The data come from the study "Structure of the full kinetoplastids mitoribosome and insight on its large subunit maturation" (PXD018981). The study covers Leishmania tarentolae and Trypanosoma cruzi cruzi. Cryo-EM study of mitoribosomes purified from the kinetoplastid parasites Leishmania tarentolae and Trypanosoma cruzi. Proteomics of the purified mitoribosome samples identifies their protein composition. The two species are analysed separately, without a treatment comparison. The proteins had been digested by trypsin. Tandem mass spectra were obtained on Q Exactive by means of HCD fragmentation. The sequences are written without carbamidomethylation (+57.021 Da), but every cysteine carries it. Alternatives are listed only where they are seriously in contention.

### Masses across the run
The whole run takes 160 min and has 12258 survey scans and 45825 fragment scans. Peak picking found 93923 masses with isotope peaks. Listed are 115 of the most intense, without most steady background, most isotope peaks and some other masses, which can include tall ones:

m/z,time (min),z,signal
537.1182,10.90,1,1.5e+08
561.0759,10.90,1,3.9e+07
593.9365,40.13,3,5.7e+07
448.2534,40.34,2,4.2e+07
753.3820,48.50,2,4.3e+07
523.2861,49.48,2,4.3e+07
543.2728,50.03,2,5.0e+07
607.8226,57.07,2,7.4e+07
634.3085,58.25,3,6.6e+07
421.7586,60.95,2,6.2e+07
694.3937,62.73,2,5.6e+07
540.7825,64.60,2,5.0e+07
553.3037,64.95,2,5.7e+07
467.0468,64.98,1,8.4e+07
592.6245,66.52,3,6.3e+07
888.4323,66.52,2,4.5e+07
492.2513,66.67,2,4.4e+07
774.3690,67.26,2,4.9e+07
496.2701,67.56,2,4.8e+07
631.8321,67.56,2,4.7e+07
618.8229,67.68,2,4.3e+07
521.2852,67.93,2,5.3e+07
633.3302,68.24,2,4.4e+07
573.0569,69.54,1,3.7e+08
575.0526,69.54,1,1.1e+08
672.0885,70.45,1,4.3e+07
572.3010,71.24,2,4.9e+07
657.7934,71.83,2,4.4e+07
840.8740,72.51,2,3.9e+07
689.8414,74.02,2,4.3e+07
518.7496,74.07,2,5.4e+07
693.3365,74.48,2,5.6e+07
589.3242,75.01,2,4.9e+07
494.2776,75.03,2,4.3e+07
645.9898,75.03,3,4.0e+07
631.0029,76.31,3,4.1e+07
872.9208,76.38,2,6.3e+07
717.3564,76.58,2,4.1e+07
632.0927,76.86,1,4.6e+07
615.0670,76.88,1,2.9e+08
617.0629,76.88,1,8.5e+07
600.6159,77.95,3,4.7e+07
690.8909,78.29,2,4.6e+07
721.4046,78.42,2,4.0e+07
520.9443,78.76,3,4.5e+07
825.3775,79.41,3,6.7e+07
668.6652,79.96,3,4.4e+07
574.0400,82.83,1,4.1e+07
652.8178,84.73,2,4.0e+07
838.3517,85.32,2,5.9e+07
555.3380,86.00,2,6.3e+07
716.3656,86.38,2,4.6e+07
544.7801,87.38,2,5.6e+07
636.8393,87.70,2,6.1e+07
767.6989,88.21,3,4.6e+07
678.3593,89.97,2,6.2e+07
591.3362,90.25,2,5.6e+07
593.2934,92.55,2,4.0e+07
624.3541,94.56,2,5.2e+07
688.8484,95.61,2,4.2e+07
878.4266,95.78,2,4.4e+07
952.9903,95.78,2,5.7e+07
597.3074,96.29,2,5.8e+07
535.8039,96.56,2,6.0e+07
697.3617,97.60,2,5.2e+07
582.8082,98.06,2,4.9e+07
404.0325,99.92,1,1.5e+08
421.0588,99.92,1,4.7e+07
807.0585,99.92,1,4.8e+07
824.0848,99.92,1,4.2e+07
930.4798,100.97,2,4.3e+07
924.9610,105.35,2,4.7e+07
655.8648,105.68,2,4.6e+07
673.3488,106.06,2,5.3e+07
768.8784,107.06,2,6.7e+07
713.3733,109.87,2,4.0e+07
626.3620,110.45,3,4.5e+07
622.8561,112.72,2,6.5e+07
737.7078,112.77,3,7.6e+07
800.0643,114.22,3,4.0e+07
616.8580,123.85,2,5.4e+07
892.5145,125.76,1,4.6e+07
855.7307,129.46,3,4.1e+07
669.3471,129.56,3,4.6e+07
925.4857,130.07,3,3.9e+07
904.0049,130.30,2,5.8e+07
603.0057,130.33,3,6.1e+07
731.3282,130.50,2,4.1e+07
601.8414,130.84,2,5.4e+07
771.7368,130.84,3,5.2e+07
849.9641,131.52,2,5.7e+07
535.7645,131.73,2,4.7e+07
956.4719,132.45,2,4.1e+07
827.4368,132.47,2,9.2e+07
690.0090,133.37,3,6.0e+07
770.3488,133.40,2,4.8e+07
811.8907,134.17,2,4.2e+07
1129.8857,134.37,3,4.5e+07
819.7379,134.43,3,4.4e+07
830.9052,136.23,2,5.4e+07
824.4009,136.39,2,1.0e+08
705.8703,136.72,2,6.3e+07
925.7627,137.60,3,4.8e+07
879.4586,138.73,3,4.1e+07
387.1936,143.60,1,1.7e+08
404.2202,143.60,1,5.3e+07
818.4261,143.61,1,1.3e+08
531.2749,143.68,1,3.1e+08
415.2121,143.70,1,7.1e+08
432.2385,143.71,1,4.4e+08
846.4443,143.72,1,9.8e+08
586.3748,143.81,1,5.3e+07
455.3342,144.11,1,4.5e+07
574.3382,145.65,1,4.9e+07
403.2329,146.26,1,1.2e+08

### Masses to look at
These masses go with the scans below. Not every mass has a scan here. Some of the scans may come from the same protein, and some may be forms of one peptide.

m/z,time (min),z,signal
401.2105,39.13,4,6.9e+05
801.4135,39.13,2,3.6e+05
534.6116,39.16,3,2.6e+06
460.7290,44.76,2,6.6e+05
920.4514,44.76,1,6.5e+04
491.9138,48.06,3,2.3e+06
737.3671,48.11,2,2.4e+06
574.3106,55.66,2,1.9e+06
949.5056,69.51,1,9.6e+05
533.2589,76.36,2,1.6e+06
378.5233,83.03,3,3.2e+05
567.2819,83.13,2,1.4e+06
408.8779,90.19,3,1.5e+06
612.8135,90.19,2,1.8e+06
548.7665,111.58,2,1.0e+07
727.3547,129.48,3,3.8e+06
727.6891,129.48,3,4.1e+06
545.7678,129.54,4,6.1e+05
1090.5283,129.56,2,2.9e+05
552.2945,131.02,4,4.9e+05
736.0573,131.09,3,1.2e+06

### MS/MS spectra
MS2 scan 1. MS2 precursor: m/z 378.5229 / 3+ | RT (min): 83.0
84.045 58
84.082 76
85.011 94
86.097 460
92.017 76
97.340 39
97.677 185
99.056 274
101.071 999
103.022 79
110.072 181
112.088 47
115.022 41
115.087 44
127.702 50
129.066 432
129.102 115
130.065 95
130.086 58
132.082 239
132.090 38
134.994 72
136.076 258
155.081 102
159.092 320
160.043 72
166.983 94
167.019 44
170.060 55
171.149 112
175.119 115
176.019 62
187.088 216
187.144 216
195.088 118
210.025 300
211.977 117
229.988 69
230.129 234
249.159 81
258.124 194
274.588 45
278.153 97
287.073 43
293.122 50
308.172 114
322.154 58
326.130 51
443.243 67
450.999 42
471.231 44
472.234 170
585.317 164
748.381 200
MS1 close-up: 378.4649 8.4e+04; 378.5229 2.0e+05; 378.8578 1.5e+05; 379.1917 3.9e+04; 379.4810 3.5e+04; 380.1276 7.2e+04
Candidate: GAAWYLGHMK - very high, 98%
Protein: G domain-containing protein (LtaPh_3551800, A0A640KTU8)
Ion assignments:
278.153 y_2 +MK
472.234 y_4 +GH
585.317 y_5 +L
748.381 y_6 +Y
129.066 b_2 +GA
129.102 y_1-H2O
130.086 y_1-NH3
101.071 a_2
195.088 GH internal
230.129 AW-CO internal
258.124 AW internal
308.172 LGH internal
326.130 GHM internal
84.082 immonium K-NH3
86.097 immonium L/I
110.072 immonium H
136.076 immonium Y
159.092 immonium W

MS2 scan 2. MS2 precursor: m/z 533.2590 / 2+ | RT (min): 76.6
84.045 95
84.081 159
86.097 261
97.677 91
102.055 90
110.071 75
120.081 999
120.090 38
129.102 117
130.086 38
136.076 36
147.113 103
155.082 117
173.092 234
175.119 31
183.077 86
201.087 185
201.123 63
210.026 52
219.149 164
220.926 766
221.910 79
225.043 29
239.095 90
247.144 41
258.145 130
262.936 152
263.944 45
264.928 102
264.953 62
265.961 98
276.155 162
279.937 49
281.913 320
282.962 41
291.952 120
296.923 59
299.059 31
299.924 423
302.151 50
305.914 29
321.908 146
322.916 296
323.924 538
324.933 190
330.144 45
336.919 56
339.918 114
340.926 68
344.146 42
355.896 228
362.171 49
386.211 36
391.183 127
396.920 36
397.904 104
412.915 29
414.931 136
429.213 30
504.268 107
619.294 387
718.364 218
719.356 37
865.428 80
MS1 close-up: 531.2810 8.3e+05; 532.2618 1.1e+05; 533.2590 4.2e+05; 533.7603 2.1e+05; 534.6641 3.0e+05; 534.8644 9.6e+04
Candidate: EAFVDIDEK - very high, 99%
Protein: G domain-containing protein (LtaPh_3551800, A0A640KTU8)
Ion assignments:
147.113 y_1 +K
276.155 y_2 +E
391.183 y_3 +D
504.268 y_4 +I
619.294 y_5 +D
718.364 y_6 +V
865.428 y_7 +F
201.087 b_2 +EA
129.102 y_1-H2O
130.086 y_1-NH3
258.145 y_2-H2O
183.077 b_2-H2O
330.144 b_3-H2O
429.213 b_4-H2O
102.055 a_1
173.092 a_2
344.146 DID internal
362.171 FVD internal
84.045 immonium E-H2O
84.081 immonium K-NH3
86.097 immonium L/I
120.081 immonium F

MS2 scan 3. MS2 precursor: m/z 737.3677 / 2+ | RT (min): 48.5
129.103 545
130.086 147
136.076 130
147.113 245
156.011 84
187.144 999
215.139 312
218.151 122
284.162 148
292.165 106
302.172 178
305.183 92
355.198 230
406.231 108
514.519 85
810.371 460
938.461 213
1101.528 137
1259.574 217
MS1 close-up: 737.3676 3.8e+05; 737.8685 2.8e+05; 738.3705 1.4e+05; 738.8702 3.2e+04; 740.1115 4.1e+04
Candidate: TLSAYKGSMETSAK - very high, 99%
Protein: G domain-containing protein (LtaPh_3551800, A0A640KTU8)
Ion assignments:
147.113 y_1 +K
218.151 y_2 +A
305.183 y_3 +S
406.231 y_4 +T
810.371 y_8
938.461 y_9 +K
1101.528 y_10 +Y
215.139 b_2 +TL
302.172 b_3 +S
129.103 y_1-H2O
130.086 y_1-NH3
284.162 b_3-H2O
355.198 b_4-H2O
187.144 a_2
292.165 YK internal
136.076 immonium Y

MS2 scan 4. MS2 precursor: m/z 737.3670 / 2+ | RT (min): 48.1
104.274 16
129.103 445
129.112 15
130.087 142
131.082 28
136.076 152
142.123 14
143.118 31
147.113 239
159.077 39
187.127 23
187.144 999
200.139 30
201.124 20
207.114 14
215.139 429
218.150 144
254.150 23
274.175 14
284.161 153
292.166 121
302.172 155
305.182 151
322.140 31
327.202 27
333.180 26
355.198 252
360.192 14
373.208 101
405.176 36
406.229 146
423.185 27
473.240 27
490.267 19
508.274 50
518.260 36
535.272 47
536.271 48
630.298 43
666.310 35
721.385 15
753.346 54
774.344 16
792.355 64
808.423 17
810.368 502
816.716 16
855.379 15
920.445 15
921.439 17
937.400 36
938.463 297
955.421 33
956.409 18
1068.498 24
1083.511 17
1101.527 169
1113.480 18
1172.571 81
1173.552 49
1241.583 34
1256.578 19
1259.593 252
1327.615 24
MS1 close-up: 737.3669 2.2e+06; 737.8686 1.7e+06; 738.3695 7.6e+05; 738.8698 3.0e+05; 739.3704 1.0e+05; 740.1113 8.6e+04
Same precursor as scan 3 and at about the same time. Recurring here: that scan's b_3, y_1, y_2, y_3, y_4, y_8, y_9 and y_10.
Candidate: TLSAYKGSMETSAK - very high, 99%
Protein: G domain-containing protein (LtaPh_3551800, A0A640KTU8)
Ion assignments:
147.113 y_1 +K
218.150 y_2 +A
305.182 y_3 +S
406.229 y_4 +T
535.272 y_5 +E
666.310 y_6 +M
753.346 y_7 +S
810.368 y_8 +G
938.463 y_9 +K
1101.527 y_10 +Y
1172.571 y_11 +A
1259.593 y_12 +S
630.298 y_12++
215.139 b_2 +TL
302.172 b_3 +S
373.208 b_4 +A
536.271 b_5 +Y
721.385 b_7 +KG
808.423 b_8 +S
1068.498 b_10 +ME
1256.578 b_12 +TS
1327.615 b_13 +A
129.103 y_1-H2O
130.087 y_1-NH3
200.139 y_2-H2O
201.124 y_2-NH3
792.355 y_8-H2O
920.445 y_9-H2O
1083.511 y_10-H2O
1241.583 y_12-H2O
284.161 b_3-H2O
355.198 b_4-H2O
518.260 b_5-H2O
187.144 a_2
274.175 a_3
508.274 a_5
131.082 SA-CO internal
159.077 SA internal
292.166 YK internal
322.140 SAY internal
136.076 immonium Y

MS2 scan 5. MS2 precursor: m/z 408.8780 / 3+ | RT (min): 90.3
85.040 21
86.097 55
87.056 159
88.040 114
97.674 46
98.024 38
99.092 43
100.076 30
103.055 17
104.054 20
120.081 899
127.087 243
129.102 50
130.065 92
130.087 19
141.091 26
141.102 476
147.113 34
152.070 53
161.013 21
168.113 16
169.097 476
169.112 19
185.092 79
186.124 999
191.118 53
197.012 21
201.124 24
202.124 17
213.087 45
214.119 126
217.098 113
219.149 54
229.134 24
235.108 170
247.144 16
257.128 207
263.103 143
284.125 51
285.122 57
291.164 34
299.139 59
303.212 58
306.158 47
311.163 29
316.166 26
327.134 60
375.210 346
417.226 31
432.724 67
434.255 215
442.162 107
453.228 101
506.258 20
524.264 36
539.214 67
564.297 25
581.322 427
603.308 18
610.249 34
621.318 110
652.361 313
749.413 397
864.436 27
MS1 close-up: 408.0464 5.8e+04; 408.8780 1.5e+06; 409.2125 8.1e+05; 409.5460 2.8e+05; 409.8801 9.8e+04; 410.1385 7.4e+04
Candidate: NVFDPAFMRK - very high, 99%
Protein: G domain-containing protein (LtaPh_3551800, A0A640KTU8)
Ion assignments:
147.113 y_1 +K
303.212 y_2 +R
434.255 y_3 +M
581.322 y_4 +F
291.164 y_4++
652.361 y_5 +A
749.413 y_6 +P
375.210 y_6++
864.436 y_7 +D
432.724 y_7++
506.258 y_8++ +F
214.119 b_2 +NV
129.102 y_1-H2O
130.087 y_1-NH3
417.226 y_3-NH3
564.297 y_4-NH3
87.056 a_1
186.124 a_2
141.102 PA-CO internal
169.097 PA internal
185.092 DP-CO internal
213.087 DP internal
219.149 VF-CO internal
235.108 FD-CO internal
247.144 VF internal
263.103 FD internal
284.125 DPA internal
316.166 PAF internal
603.308 PAFMR internal
88.040 immonium D
104.054 immonium M
120.081 immonium F

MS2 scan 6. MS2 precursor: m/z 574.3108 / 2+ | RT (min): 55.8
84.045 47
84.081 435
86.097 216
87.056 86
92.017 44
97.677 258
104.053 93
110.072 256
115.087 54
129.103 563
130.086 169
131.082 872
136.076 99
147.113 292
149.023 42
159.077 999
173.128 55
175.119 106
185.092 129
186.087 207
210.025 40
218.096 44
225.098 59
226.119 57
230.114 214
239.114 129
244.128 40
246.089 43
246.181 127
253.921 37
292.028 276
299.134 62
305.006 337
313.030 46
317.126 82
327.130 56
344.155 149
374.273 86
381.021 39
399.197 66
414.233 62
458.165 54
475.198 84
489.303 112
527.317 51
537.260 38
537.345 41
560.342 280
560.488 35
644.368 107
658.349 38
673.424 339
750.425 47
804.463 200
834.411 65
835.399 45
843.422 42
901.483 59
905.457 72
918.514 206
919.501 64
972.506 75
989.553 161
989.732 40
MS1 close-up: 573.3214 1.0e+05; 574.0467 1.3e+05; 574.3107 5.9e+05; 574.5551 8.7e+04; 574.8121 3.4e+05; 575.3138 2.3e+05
Candidate: SAANMLADKVK - very high, 99%
Protein: G domain-containing protein (LtaPh_3551800, A0A640KTU8)
Ion assignments:
147.113 y_1 +K
246.181 y_2 +V
374.273 y_3 +K
489.303 y_4 +D
560.342 y_5 +A
673.424 y_6 +L
804.463 y_7 +M
918.514 y_8 +N
989.553 y_9 +A
159.077 b_2 +SA
230.114 b_3 +A
344.155 b_4 +N
475.198 b_5 +M
129.103 y_1-H2O
130.086 y_1-NH3
901.483 y_8-NH3
972.506 y_9-NH3
327.130 b_4-NH3
458.165 b_5-NH3
131.082 a_2
186.087 AN internal
218.096 NM-CO internal
244.128 DK internal
246.089 NM internal
317.126 ANM internal
414.233 ADKV internal
84.081 immonium K-NH3
86.097 immonium L/I
87.056 immonium N
104.053 immonium M

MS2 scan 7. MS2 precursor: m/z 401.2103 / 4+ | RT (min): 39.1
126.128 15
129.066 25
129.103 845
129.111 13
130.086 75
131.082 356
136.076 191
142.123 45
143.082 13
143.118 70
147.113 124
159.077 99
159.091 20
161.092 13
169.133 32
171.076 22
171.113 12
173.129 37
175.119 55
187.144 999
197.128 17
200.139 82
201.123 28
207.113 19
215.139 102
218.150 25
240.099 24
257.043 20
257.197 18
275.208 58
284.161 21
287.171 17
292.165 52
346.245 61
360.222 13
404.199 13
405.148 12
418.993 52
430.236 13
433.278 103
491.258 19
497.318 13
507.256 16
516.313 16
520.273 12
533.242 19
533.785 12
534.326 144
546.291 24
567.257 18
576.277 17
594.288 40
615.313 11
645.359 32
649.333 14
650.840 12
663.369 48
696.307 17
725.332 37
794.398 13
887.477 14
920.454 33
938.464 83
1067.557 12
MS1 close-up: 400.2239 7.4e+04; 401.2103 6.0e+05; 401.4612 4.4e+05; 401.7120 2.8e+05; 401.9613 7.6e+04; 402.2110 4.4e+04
Compared with scan 3, the neutral mass is about 128.09 Da heavier. Shared peaks include scan 3's b_2 and y_1. Shifted by that mass: scan 3's y_2 to 346.245 (y_3 here), y_3 to 433.278 (y_4 here), y_4 to 534.326 (y_5 here), y_8 to 938.464 (y_9 here).
Candidate: TLSAYKGSMETSAKK - very high, 99%
Protein: G domain-containing protein (LtaPh_3551800, A0A640KTU8)
Ion assignments:
147.113 y_1 +K
275.208 y_2 +K
346.245 y_3 +A
433.278 y_4 +S
534.326 y_5 +T
663.369 y_6 +E
938.464 y_9 +GSM
533.785 y_10++ +K
615.313 y_11++ +Y
650.840 y_12++ +A
215.139 b_2 +TL
129.103 y_1-H2O
130.086 y_1-NH3
257.197 y_2-H2O
516.313 y_5-H2O
645.359 y_6-H2O
920.454 y_9-H2O
197.128 b_2-H2O
284.161 b_3-H2O
576.277 b_11-H2O++
187.144 a_2
131.082 SA-CO internal
159.077 SA internal
173.129 LS-CO internal
200.139 AK internal
201.123 LS internal
287.171 SAK internal
292.165 YK internal
404.199 KGSM internal
405.148 GSME internal
136.076 immonium Y

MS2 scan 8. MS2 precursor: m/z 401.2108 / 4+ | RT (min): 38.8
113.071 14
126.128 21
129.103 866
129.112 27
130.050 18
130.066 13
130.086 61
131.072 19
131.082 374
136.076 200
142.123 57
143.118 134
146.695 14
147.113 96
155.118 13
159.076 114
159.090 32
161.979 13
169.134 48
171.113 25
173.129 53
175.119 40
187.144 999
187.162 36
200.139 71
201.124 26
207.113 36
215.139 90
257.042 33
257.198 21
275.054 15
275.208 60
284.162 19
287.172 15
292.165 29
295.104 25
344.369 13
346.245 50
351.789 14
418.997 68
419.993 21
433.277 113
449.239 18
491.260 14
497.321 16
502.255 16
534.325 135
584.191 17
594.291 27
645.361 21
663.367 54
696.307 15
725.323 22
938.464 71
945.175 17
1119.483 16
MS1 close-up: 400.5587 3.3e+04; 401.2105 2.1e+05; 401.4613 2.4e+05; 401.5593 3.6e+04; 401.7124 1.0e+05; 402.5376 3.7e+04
Same precursor as scan 7 and at about the same time. Recurring here: that scan's b_2, y_1, y_2, y_3, y_4, y_5, y_6 and y_9.
Candidate: TLSAYKGSMETSAKK - very high, 99%
Protein: G domain-containing protein (LtaPh_3551800, A0A640KTU8)
Ion assignments:
147.113 y_1 +K
275.208 y_2 +K
346.245 y_3 +A
433.277 y_4 +S
534.325 y_5 +T
663.367 y_6 +E
938.464 y_9 +GSM
215.139 b_2 +TL
129.103 y_1-H2O
130.086 y_1-NH3
257.198 y_2-H2O
645.361 y_6-H2O
284.162 b_3-H2O
187.144 a_2
131.082 SA-CO internal
159.076 SA internal
173.129 LS-CO internal
200.139 AK internal
201.124 LS internal
287.172 SAK internal
292.165 YK internal
136.076 immonium Y

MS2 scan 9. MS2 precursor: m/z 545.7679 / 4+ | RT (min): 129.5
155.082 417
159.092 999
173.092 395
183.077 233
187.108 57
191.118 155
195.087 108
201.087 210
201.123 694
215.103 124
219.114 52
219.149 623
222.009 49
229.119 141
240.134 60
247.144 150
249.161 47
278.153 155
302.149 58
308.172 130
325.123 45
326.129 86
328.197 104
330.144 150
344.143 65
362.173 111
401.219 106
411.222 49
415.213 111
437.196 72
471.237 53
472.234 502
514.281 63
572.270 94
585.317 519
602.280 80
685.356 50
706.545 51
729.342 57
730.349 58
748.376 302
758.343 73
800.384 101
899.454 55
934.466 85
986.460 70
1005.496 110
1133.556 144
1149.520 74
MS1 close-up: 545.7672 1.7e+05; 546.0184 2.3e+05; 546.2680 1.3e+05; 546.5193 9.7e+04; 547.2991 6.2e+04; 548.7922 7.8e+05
Compared with scan 1, this peptide measures about 1046.50 Da heavier. The peaks in common include scan 1's y_2, y_4, y_5 and y_6.
Candidate: EAFVDIDEKGAAWYLGHMK - very high, 99%
Protein: G domain-containing protein (LtaPh_3551800, A0A640KTU8)
Ion assignments:
278.153 y_2 +MK
415.213 y_3 +H
472.234 y_4 +G
585.317 y_5 +L
748.376 y_6 +Y
934.466 y_7 +W
1005.496 y_8 +A
1133.556 y_10 +GA
201.087 b_2 +EA
183.077 b_2-H2O
330.144 b_3-H2O
173.092 a_2
187.108 VD-CO internal
191.118 AF-CO internal
195.087 GH internal
201.123 DI-CO internal
215.103 VD internal
219.114 AF internal
219.149 FV-CO internal
229.119 DI internal
247.144 FV internal
308.172 LGH internal
326.129 GHM internal
328.197 KGAA internal
344.143 DID internal
362.173 FVD internal
471.237 YLGH internal
159.092 immonium W

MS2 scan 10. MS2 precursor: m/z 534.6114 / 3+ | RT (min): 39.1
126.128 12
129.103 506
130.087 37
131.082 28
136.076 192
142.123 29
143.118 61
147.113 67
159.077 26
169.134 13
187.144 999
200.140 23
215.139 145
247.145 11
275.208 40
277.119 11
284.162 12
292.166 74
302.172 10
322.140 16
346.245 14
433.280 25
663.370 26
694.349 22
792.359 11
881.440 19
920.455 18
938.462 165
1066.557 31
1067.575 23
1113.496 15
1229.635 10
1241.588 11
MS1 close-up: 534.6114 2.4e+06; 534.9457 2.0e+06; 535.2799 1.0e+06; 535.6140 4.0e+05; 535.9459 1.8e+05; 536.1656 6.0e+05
The same neutral mass as scan 7, in a different charge state and at about the same time. The peaks in common include scan 7's b_2, y_1, y_2, y_3, y_4, y_6 and y_9.
Candidate: TLSAYKGSMETSAKK - very high, 99%
Protein: G domain-containing protein (LtaPh_3551800, A0A640KTU8)
Ion assignments:
147.113 y_1 +K
275.208 y_2 +K
346.245 y_3 +A
433.280 y_4 +S
663.370 y_6 +ET
881.440 y_8 +SM
938.462 y_9 +G
1066.557 y_10 +K
694.349 y_13++ +SAY
215.139 b_2 +TL
302.172 b_3 +S
129.103 y_1-H2O
130.087 y_1-NH3
920.455 y_9-H2O
284.162 b_3-H2O
187.144 a_2
131.082 SA-CO internal
159.077 SA internal
200.140 AK internal
292.166 YK internal
322.140 SAY internal
136.076 immonium Y

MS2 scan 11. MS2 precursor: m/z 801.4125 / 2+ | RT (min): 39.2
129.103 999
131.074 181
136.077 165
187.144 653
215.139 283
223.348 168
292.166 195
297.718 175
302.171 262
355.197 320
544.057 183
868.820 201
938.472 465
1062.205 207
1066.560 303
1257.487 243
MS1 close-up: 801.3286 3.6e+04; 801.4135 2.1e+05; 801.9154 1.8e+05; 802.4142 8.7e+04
The same neutral mass as scan 10, in a different charge state and at about the same time. Shared peaks include scan 10's b_2, b_3, y_9 and y_10.
Candidate: TLSAYKGSMETSAKK - high, 90%
Protein: G domain-containing protein (LtaPh_3551800, A0A640KTU8)
Ion assignments:
938.472 y_9
1066.560 y_10 +K
215.139 b_2 +TL
302.171 b_3 +S
129.103 y_1-H2O
355.197 b_4-H2O
187.144 a_2
292.166 YK internal
136.077 immonium Y

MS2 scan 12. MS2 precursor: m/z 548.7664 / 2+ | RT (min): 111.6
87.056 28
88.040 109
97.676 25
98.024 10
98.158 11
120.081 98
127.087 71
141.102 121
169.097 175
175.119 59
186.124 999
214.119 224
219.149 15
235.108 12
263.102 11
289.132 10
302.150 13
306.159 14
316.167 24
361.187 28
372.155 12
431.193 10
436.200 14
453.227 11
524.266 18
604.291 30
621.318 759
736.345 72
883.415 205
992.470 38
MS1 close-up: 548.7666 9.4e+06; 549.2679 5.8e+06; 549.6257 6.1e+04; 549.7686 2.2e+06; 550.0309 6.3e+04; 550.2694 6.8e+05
Compared with scan 5, this peptide measures about 128.09 Da lighter. The peaks in common include scan 5's b_2. Shifted by that mass: that scan's y_2 to 175.119 (y_1 here), y_3 to 306.159 (y_2 here), y_4 to 453.227 (y_3 here), y_5 to 524.266 (y_4 here), y_6 to 621.318 (y_5 here).
Candidate: NVFDPAFMR - very high, 99%
Protein: G domain-containing protein (LtaPh_3551800, A0A640KTU8)
Ion assignments:
175.119 y_1 +R
306.159 y_2 +M
453.227 y_3 +F
524.266 y_4 +A
621.318 y_5 +P
736.345 y_6 +D
883.415 y_7 +F
214.119 b_2 +NV
361.187 b_3 +F
289.132 y_2-NH3
436.200 y_3-NH3
604.291 y_5-NH3
87.056 a_1
186.124 a_2
141.102 PA-CO internal
169.097 PA internal
235.108 FD-CO internal
263.102 FD internal
316.167 PAF internal
431.193 FDPA internal
88.040 immonium D
120.081 immonium F

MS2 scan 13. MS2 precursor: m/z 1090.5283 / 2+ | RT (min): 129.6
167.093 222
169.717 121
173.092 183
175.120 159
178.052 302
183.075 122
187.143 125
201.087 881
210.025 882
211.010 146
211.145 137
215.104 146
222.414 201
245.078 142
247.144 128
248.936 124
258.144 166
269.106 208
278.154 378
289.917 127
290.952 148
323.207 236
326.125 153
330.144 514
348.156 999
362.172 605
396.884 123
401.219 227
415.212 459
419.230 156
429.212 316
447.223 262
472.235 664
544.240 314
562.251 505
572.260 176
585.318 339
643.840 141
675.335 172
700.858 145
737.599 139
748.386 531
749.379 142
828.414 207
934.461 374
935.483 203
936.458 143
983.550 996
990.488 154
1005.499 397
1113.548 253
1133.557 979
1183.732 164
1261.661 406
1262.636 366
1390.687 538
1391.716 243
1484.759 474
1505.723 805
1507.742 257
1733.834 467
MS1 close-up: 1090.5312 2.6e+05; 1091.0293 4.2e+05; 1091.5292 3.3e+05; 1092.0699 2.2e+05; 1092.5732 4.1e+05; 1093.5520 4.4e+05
The same neutral mass as scan 9, at another charge and at about the same time. The peaks in common include scan 9's y_2, y_3, y_4, y_5, y_6, y_7, y_8 and y_10.
Candidate: EAFVDIDEKGAAWYLGHMK - very high, 99%
Protein: G domain-containing protein (LtaPh_3551800, A0A640KTU8)
Ion assignments:
278.154 y_2 +MK
415.212 y_3 +H
472.235 y_4 +G
585.318 y_5 +L
748.386 y_6 +Y
934.461 y_7 +W
1005.499 y_8 +A
1133.557 y_10 +GA
1261.661 y_11 +K
1390.687 y_12 +E
1505.723 y_13 +D
1733.834 y_15 +DI
990.488 y_17++ +FV
201.087 b_2 +EA
348.156 b_3 +F
447.223 b_4 +V
562.251 b_5 +D
675.335 b_6 +I
183.075 b_2-H2O
330.144 b_3-H2O
429.212 b_4-H2O
544.240 b_5-H2O
173.092 a_2
419.230 a_4
215.104 VD internal
245.078 DE internal
247.144 FV internal
258.144 EK internal
269.106 HM internal
362.172 FVD internal

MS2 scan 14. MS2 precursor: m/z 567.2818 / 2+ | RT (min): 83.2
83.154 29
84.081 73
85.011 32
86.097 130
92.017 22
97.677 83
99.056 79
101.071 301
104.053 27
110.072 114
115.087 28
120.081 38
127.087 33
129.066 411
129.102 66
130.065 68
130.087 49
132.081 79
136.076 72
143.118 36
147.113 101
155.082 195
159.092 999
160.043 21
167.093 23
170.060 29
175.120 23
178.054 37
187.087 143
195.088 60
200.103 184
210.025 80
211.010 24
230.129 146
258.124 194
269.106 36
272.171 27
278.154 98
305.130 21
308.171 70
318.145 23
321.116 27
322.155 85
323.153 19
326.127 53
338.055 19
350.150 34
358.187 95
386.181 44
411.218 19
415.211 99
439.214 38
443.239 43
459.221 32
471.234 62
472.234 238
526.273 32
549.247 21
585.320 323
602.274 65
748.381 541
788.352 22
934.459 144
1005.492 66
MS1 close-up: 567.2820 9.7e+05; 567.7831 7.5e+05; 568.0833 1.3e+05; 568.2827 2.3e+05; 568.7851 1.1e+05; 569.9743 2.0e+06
The same neutral mass as scan 1, at another charge and at about the same time. Shared peaks include scan 1's b_2, y_2, y_4, y_5 and y_6.
Candidate: GAAWYLGHMK - very high, 99%
Protein: G domain-containing protein (LtaPh_3551800, A0A640KTU8)
Ion assignments:
147.113 y_1 +K
278.154 y_2 +M
415.211 y_3 +H
472.234 y_4 +G
585.320 y_5 +L
748.381 y_6 +Y
934.459 y_7 +W
1005.492 y_8 +A
129.066 b_2 +GA
200.103 b_3 +A
386.181 b_4 +W
549.247 b_5 +Y
129.102 y_1-H2O
130.087 y_1-NH3
459.221 y_7-NH3++
101.071 a_2
358.187 a_4
167.093 GH-CO internal
195.088 GH internal
230.129 AW-CO internal
258.124 AW internal
269.106 HM internal
308.171 LGH internal
322.155 WY-CO internal
326.127 GHM internal
350.150 WY internal
439.214 LGHM internal
471.234 YLGH internal
84.081 immonium K-NH3
86.097 immonium L/I
104.053 immonium M
110.072 immonium H
136.076 immonium Y
159.092 immonium W

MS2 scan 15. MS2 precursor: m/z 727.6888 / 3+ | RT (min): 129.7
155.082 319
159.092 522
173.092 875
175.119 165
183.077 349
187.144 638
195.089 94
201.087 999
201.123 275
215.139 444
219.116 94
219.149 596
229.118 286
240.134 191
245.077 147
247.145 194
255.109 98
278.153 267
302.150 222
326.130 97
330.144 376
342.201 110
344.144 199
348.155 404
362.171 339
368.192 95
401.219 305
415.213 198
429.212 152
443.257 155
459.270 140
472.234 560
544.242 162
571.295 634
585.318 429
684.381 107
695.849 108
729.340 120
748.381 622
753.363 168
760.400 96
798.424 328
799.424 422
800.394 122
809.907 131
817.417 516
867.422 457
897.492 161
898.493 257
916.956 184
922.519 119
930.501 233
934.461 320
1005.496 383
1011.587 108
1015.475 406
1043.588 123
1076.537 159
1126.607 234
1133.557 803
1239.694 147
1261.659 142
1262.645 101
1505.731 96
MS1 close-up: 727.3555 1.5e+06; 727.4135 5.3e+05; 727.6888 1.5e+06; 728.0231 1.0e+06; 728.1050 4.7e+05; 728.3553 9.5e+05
Candidate: EAFVDIDEKGAAWYLGHMK picked at isotope +1 - very high, 99%
Protein: G domain-containing protein (LtaPh_3551800, A0A640KTU8)
Ion assignments:
278.153 y_2 +MK
415.213 y_3 +H
472.234 y_4 +G
585.318 y_5 +L
748.381 y_6 +Y
934.461 y_7 +W
1005.496 y_8 +A
1076.537 y_9 +A
1133.557 y_10 +G
1261.659 y_11 +K
695.849 y_12++ +E
1505.731 y_13 +D
753.363 y_13++
809.907 y_14++ +I
867.422 y_15++ +D
916.956 y_16++ +V
201.087 b_2 +EA
348.155 b_3 +F
183.077 b_2-H2O
330.144 b_3-H2O
429.212 b_4-H2O
544.242 b_5-H2O
173.092 a_2
195.089 GH internal
201.123 DI-CO internal
219.149 FV-CO internal
229.118 DI internal
245.077 DE internal
247.145 FV internal
326.130 GHM internal
344.144 DID internal
362.171 FVD internal
159.092 immonium W

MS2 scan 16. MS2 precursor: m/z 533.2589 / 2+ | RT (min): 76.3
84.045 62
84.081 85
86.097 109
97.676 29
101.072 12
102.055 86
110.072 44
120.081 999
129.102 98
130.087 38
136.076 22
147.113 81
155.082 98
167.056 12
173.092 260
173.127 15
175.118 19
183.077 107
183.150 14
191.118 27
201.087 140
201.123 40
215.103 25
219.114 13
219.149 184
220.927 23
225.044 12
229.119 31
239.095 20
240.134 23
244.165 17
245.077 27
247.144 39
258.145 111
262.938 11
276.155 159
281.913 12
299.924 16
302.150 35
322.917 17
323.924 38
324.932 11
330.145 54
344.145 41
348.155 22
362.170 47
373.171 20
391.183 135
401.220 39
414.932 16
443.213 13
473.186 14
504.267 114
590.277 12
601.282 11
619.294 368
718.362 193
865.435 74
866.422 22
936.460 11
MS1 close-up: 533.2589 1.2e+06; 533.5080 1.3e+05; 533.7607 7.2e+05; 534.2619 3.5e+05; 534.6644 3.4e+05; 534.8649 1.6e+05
The same precursor as scan 2 and at about the same time. Recurring here: that scan's b_2, y_1, y_2, y_3, y_4, y_5, y_6 and y_7.
Candidate: EAFVDIDEK - very high, 99%
Protein: G domain-containing protein (LtaPh_3551800, A0A640KTU8)
Ion assignments:
147.113 y_1 +K
276.155 y_2 +E
391.183 y_3 +D
504.267 y_4 +I
619.294 y_5 +D
718.362 y_6 +V
865.435 y_7 +F
936.460 y_8 +A
201.087 b_2 +EA
348.155 b_3 +F
129.102 y_1-H2O
130.087 y_1-NH3
258.145 y_2-H2O
373.171 y_3-H2O
601.282 y_5-H2O
183.077 b_2-H2O
330.145 b_3-H2O
102.055 a_1
173.092 a_2
191.118 AF-CO internal
201.123 DI-CO internal
215.103 VD internal
219.114 AF internal
219.149 FV-CO internal
229.119 DI internal
245.077 DE internal
247.144 FV internal
344.145 DID internal
362.170 FVD internal
443.213 VDID internal
473.186 DIDE internal
84.045 immonium E-H2O
84.081 immonium K-NH3
86.097 immonium L/I
120.081 immonium F

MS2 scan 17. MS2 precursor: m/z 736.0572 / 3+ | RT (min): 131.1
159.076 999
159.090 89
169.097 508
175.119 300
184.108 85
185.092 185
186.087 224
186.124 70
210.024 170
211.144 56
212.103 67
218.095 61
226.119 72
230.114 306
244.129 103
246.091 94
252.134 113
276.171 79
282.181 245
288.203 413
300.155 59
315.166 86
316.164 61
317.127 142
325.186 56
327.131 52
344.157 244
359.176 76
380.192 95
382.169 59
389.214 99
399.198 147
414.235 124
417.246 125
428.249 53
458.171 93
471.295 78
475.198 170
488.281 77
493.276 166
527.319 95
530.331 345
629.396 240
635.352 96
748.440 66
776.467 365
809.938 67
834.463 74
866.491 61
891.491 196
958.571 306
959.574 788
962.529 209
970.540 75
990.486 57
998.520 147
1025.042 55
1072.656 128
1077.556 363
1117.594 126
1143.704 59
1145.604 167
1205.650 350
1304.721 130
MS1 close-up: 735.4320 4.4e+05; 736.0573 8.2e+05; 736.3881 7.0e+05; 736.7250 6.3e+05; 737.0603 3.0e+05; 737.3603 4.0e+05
Relative to scan 6, the neutral mass is about 1058.54 Da heavier. Shared peaks include that scan's b_2, b_3, b_4 and b_5. Moved by the same mass: scan 6's y_1 to 1205.650 (y_10 here), y_2 to 1304.721 (y_11 here).
Candidate: SAANMLADKVKDADFVLEIR - very high, 99%
Protein: G domain-containing protein (LtaPh_3551800, A0A640KTU8)
Ion assignments:
175.119 y_1 +R
288.203 y_2 +I
417.246 y_3 +E
530.331 y_4 +L
629.396 y_5 +V
776.467 y_6 +F
891.491 y_7 +D
962.529 y_8 +A
1077.556 y_9 +D
1205.650 y_10 +K
1304.721 y_11 +V
809.938 y_14++ +ADK
866.491 y_15++ +L
159.076 b_2 +SA
230.114 b_3 +A
344.157 b_4 +N
475.198 b_5 +M
212.103 b_3-H2O
327.131 b_4-NH3
458.171 b_5-NH3
316.164 a_4
186.087 AN internal
218.095 NM-CO internal
244.129 DK internal
246.091 NM internal
300.155 LAD internal
315.166 ADK internal
317.127 ANM internal
359.176 NML internal
414.235 ADKV internal
428.249 LADK internal
471.295 DKVK internal
Probable co-eluting peptide: AGTPALPLLFVNQK, charge 2, m/z 734.93; its peaks: y_3 389.214, y_4 488.281, y_5 635.352, y_6 748.440, y_8 958.571

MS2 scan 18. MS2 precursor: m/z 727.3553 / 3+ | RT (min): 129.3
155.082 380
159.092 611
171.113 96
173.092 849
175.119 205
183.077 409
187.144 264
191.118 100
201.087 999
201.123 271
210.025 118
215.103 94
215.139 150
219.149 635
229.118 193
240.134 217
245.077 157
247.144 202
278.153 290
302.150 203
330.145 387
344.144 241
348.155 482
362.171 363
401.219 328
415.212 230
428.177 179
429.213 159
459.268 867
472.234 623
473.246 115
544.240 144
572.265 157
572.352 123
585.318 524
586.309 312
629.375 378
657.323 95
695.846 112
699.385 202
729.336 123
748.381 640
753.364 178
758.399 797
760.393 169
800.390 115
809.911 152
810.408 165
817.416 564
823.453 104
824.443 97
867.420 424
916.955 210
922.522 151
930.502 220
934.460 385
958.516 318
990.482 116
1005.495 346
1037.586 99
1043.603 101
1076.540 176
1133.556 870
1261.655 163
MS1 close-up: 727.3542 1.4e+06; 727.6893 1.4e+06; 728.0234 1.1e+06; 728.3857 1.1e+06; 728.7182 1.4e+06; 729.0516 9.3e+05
Same neutral mass as scan 9, at another charge and at about the same time. The peaks in common include scan 9's y_2, y_3, y_4, y_5, y_6, y_7, y_8 and y_10.
Candidate: EAFVDIDEKGAAWYLGHMK - very high, 99%
Protein: G domain-containing protein (LtaPh_3551800, A0A640KTU8)
Ion assignments:
278.153 y_2 +MK
415.212 y_3 +H
472.234 y_4 +G
585.318 y_5 +L
748.381 y_6 +Y
934.460 y_7 +W
1005.495 y_8 +A
1076.540 y_9 +A
1133.556 y_10 +G
1261.655 y_11 +K
695.846 y_12++ +E
753.364 y_13++ +D
809.911 y_14++ +I
867.420 y_15++ +D
916.955 y_16++ +V
990.482 y_17++ +F
201.087 b_2 +EA
348.155 b_3 +F
183.077 b_2-H2O
330.145 b_3-H2O
429.213 b_4-H2O
544.240 b_5-H2O
657.323 b_6-H2O
173.092 a_2
171.113 LG internal
201.123 DI-CO internal
215.103 VD internal
219.149 FV-CO internal
229.118 DI internal
245.077 DE internal
247.144 FV internal
344.144 DID internal
362.171 FVD internal
159.092 immonium W
810.408 y_14++ iso1
Probable co-eluting peptide: TLPPKQLGAMVILGSEAQGLR, charge 3, m/z 727.08; its peaks: y_1 175.119, b_2 215.139, y_7 760.393, y_8 817.416, y_9 930.502, b_10 1037.586

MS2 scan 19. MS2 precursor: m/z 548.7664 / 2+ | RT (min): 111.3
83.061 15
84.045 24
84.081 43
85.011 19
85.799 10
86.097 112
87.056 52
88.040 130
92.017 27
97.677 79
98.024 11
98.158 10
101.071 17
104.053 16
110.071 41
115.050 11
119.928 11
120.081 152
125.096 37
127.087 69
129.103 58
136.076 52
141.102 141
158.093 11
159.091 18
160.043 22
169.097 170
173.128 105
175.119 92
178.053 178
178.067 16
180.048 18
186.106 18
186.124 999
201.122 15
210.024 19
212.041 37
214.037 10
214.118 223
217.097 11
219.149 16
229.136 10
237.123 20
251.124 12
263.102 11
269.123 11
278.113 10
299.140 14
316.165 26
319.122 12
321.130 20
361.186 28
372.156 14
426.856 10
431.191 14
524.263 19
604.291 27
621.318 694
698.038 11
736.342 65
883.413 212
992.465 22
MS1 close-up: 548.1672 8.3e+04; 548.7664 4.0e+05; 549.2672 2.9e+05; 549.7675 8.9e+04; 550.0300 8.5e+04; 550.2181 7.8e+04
Same precursor as scan 12 and at about the same time. Shared peaks include that scan's b_2, b_3, y_1, y_4, y_5, y_6 and y_7.
Candidate: NVFDPAFMR - very high, 99%
Protein: G domain-containing protein (LtaPh_3551800, A0A640KTU8)
Ion assignments:
175.119 y_1 +R
524.263 y_4 +AFM
621.318 y_5 +P
736.342 y_6 +D
883.413 y_7 +F
214.118 b_2 +NV
361.186 b_3 +F
158.093 y_1-NH3
604.291 y_5-NH3
87.056 a_1
186.124 a_2
141.102 PA-CO internal
169.097 PA internal
263.102 FD internal
316.165 PAF internal
431.191 FDPA internal
88.040 immonium D
104.053 immonium M
120.081 immonium F

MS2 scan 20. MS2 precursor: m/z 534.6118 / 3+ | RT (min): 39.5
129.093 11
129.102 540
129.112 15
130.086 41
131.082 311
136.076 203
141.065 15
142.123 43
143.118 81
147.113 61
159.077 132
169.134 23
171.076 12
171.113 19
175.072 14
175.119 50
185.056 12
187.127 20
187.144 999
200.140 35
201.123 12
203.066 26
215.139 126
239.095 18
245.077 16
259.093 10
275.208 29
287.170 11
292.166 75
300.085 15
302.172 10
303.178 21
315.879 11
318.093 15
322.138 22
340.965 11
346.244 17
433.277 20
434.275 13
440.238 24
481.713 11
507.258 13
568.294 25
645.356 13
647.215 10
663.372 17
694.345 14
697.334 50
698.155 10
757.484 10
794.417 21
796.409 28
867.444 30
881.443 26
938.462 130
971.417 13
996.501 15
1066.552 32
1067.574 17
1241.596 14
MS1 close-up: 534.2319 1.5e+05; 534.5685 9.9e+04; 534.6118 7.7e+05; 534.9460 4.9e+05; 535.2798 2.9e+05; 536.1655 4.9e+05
The same neutral mass as scan 8, in a different charge state. The peaks in common include that scan's b_2, y_1, y_2, y_3, y_4, y_6 and y_9.
Candidate: TLSAYKGSMETSAKK - very high, 99%
Protein: G domain-containing protein (LtaPh_3551800, A0A640KTU8)
Ion assignments:
147.113 y_1 +K
275.208 y_2 +K
346.244 y_3 +A
433.277 y_4 +S
663.372 y_6 +ET
794.417 y_7 +M
881.443 y_8 +S
938.462 y_9 +G
1066.552 y_10 +K
694.345 y_13++ +SAY
215.139 b_2 +TL
302.172 b_3 +S
129.102 y_1-H2O
130.086 y_1-NH3
645.356 y_6-H2O
187.144 a_2
200.140 AK internal
201.123 LS internal
287.170 SAK internal
292.166 YK internal
322.138 SAY internal
136.076 immonium Y
Probable co-eluting peptide: SADSDEEAVEQHQR, charge 3, m/z 534.23; its peaks: b_2 159.077, y_1 175.119, y_2 303.178, y_3 440.238, y_4 568.294, y_5 697.334, y_6 796.409, y_7 867.444

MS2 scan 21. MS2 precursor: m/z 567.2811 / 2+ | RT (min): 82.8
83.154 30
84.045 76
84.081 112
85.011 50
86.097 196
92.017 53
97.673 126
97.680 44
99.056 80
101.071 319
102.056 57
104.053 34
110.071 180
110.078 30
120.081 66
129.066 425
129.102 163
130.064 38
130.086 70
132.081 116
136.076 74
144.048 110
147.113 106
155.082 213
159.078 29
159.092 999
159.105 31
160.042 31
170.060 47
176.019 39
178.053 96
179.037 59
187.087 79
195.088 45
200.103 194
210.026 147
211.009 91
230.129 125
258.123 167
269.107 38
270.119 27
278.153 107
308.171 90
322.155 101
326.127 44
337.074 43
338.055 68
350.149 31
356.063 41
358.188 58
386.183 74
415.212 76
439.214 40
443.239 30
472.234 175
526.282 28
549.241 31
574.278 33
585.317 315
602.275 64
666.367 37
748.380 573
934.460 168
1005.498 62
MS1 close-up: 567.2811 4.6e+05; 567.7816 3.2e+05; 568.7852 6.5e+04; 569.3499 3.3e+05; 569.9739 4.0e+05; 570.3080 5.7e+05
Same neutral mass as scan 1, at another charge and at about the same time. The peaks in common include scan 1's b_2, y_2, y_4, y_5 and y_6.
Candidate: GAAWYLGHMK - very high, 99%
Protein: G domain-containing protein (LtaPh_3551800, A0A640KTU8)
Ion assignments:
147.113 y_1 +K
278.153 y_2 +M
415.212 y_3 +H
472.234 y_4 +G
585.317 y_5 +L
748.380 y_6 +Y
934.460 y_7 +W
1005.498 y_8 +A
129.066 b_2 +GA
200.103 b_3 +A
386.183 b_4 +W
549.241 b_5 +Y
129.102 y_1-H2O
130.086 y_1-NH3
101.071 a_2
358.188 a_4
195.088 GH internal
230.129 AW-CO internal
258.123 AW internal
269.107 HM internal
308.171 LGH internal
322.155 WY-CO internal
326.127 GHM internal
350.149 WY internal
439.214 LGHM internal
84.081 immonium K-NH3
86.097 immonium L/I
104.053 immonium M
110.071 immonium H
136.076 immonium Y
159.092 immonium W

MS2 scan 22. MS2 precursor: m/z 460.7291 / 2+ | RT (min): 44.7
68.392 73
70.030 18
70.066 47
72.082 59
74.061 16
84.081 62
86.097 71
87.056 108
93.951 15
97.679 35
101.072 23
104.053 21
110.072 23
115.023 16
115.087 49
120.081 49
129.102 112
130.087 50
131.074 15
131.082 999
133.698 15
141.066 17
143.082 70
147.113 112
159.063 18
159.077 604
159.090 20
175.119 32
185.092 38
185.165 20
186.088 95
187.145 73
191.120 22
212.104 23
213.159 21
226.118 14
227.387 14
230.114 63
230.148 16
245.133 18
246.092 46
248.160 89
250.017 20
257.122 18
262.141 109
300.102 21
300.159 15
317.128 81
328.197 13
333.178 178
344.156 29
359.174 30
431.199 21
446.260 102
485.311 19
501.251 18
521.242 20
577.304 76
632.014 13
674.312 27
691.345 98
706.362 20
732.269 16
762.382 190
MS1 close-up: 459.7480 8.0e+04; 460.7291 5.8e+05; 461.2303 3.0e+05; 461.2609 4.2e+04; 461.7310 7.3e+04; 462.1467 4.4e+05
Relative to scan 6, the neutral mass is about 227.16 Da lighter. Recurring here: scan 6's b_2, b_3, b_4 and y_1. Moved by the same mass: scan 6's y_4 to 262.141 (y_2 here), y_5 to 333.178 (y_3 here), y_6 to 446.260 (y_4 here), y_7 to 577.304 (y_5 here), y_8 to 691.345 (y_6 here).
Candidate: SAANMLADK - very high, 99%
Protein: G domain-containing protein (LtaPh_3551800, A0A640KTU8)
Ion assignments:
147.113 y_1 +K
262.141 y_2 +D
333.178 y_3 +A
446.260 y_4 +L
577.304 y_5 +M
691.345 y_6 +N
762.382 y_7 +A
159.077 b_2 +SA
230.114 b_3 +A
344.156 b_4 +N
129.102 y_1-H2O
130.087 y_1-NH3
674.312 y_6-NH3
141.066 b_2-H2O
212.104 b_3-H2O
131.082 a_2
115.087 AA-CO internal
143.082 AA internal
186.088 AN internal
245.133 ML internal
246.092 NM internal
257.122 AAN internal
300.159 LAD internal
317.128 ANM internal
359.174 NML internal
431.199 MLAD internal
84.081 immonium K-NH3
86.097 immonium L/I
87.056 immonium N
104.053 immonium M

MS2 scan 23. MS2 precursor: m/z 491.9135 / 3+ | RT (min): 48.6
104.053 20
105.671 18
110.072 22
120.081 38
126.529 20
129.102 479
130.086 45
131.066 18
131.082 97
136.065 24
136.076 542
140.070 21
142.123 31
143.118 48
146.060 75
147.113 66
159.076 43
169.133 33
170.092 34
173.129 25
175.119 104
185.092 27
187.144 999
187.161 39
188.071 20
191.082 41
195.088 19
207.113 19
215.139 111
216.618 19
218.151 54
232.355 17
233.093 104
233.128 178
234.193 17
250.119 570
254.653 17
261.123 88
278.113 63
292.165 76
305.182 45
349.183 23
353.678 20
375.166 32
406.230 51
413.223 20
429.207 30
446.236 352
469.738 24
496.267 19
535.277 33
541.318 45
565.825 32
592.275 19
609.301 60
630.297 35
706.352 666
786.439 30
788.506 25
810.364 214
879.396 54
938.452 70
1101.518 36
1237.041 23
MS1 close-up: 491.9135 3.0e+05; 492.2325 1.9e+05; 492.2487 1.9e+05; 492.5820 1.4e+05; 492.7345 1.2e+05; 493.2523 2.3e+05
The same neutral mass as scan 4, at another charge and at about the same time. Shared peaks include scan 4's y_2, y_3, y_4, y_5, y_8, y_9, y_10 and y_12++.
Candidate: TLSAYKGSMETSAK - very high, 99%
Protein: G domain-containing protein (LtaPh_3551800, A0A640KTU8)
Ion assignments:
147.113 y_1 +K
218.151 y_2 +A
305.182 y_3 +S
406.230 y_4 +T
535.277 y_5 +E
810.364 y_8 +GSM
938.452 y_9 +K
469.738 y_9++
1101.518 y_10 +Y
630.297 y_12++ +SA
215.139 b_2 +TL
129.102 y_1-H2O
130.086 y_1-NH3
187.144 a_2
104.053 immonium M
136.076 immonium Y

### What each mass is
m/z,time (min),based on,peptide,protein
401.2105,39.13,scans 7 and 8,TLSAYKGSMETSAKK,G domain-containing protein (A0A640KTU8)
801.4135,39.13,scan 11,TLSAYKGSMETSAKK,G domain-containing protein (A0A640KTU8)
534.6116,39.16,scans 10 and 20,TLSAYKGSMETSAKK,G domain-containing protein (A0A640KTU8)
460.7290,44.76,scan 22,SAANMLADK,G domain-containing protein (A0A640KTU8)
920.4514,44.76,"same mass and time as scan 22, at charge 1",SAANMLADK,G domain-containing protein (A0A640KTU8)
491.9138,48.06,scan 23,TLSAYKGSMETSAK,G domain-containing protein (A0A640KTU8)
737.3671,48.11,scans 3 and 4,TLSAYKGSMETSAK,G domain-containing protein (A0A640KTU8)
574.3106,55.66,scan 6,SAANMLADKVK,G domain-containing protein (A0A640KTU8)
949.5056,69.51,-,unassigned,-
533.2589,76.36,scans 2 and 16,EAFVDIDEK,G domain-containing protein (A0A640KTU8)
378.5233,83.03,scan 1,GAAWYLGHMK,G domain-containing protein (A0A640KTU8)
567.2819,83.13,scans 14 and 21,GAAWYLGHMK,G domain-containing protein (A0A640KTU8)
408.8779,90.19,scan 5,NVFDPAFMRK,G domain-containing protein (A0A640KTU8)
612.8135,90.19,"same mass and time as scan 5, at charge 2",NVFDPAFMRK,G domain-containing protein (A0A640KTU8)
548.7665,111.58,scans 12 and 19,NVFDPAFMR,G domain-containing protein (A0A640KTU8)
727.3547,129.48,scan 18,EAFVDIDEKGAAWYLGHMK,G domain-containing protein (A0A640KTU8)
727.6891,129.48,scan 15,EAFVDIDEKGAAWYLGHMK picked at isotope +1,G domain-containing protein (A0A640KTU8)
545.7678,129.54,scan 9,EAFVDIDEKGAAWYLGHMK,G domain-containing protein (A0A640KTU8)
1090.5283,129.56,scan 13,EAFVDIDEKGAAWYLGHMK,G domain-containing protein (A0A640KTU8)
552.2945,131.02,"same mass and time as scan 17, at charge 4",SAANMLADKVKDADFVLEIR,G domain-containing protein (A0A640KTU8)
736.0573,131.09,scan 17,SAANMLADKVKDADFVLEIR,G domain-containing protein (A0A640KTU8)

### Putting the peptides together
- Scans 1, 2, 3, 4, 5, 6, 7, 8, 9, 10, 11, 12, 13, 14, 15, 16, 17, 18, 19, 20, 21, 22 and 23: 10 peptides of G domain-containing protein (LtaPh_3551800, A0A640KTU8). These scans cover residues 9-18, 22-36 and 41-79 of its 464 residues.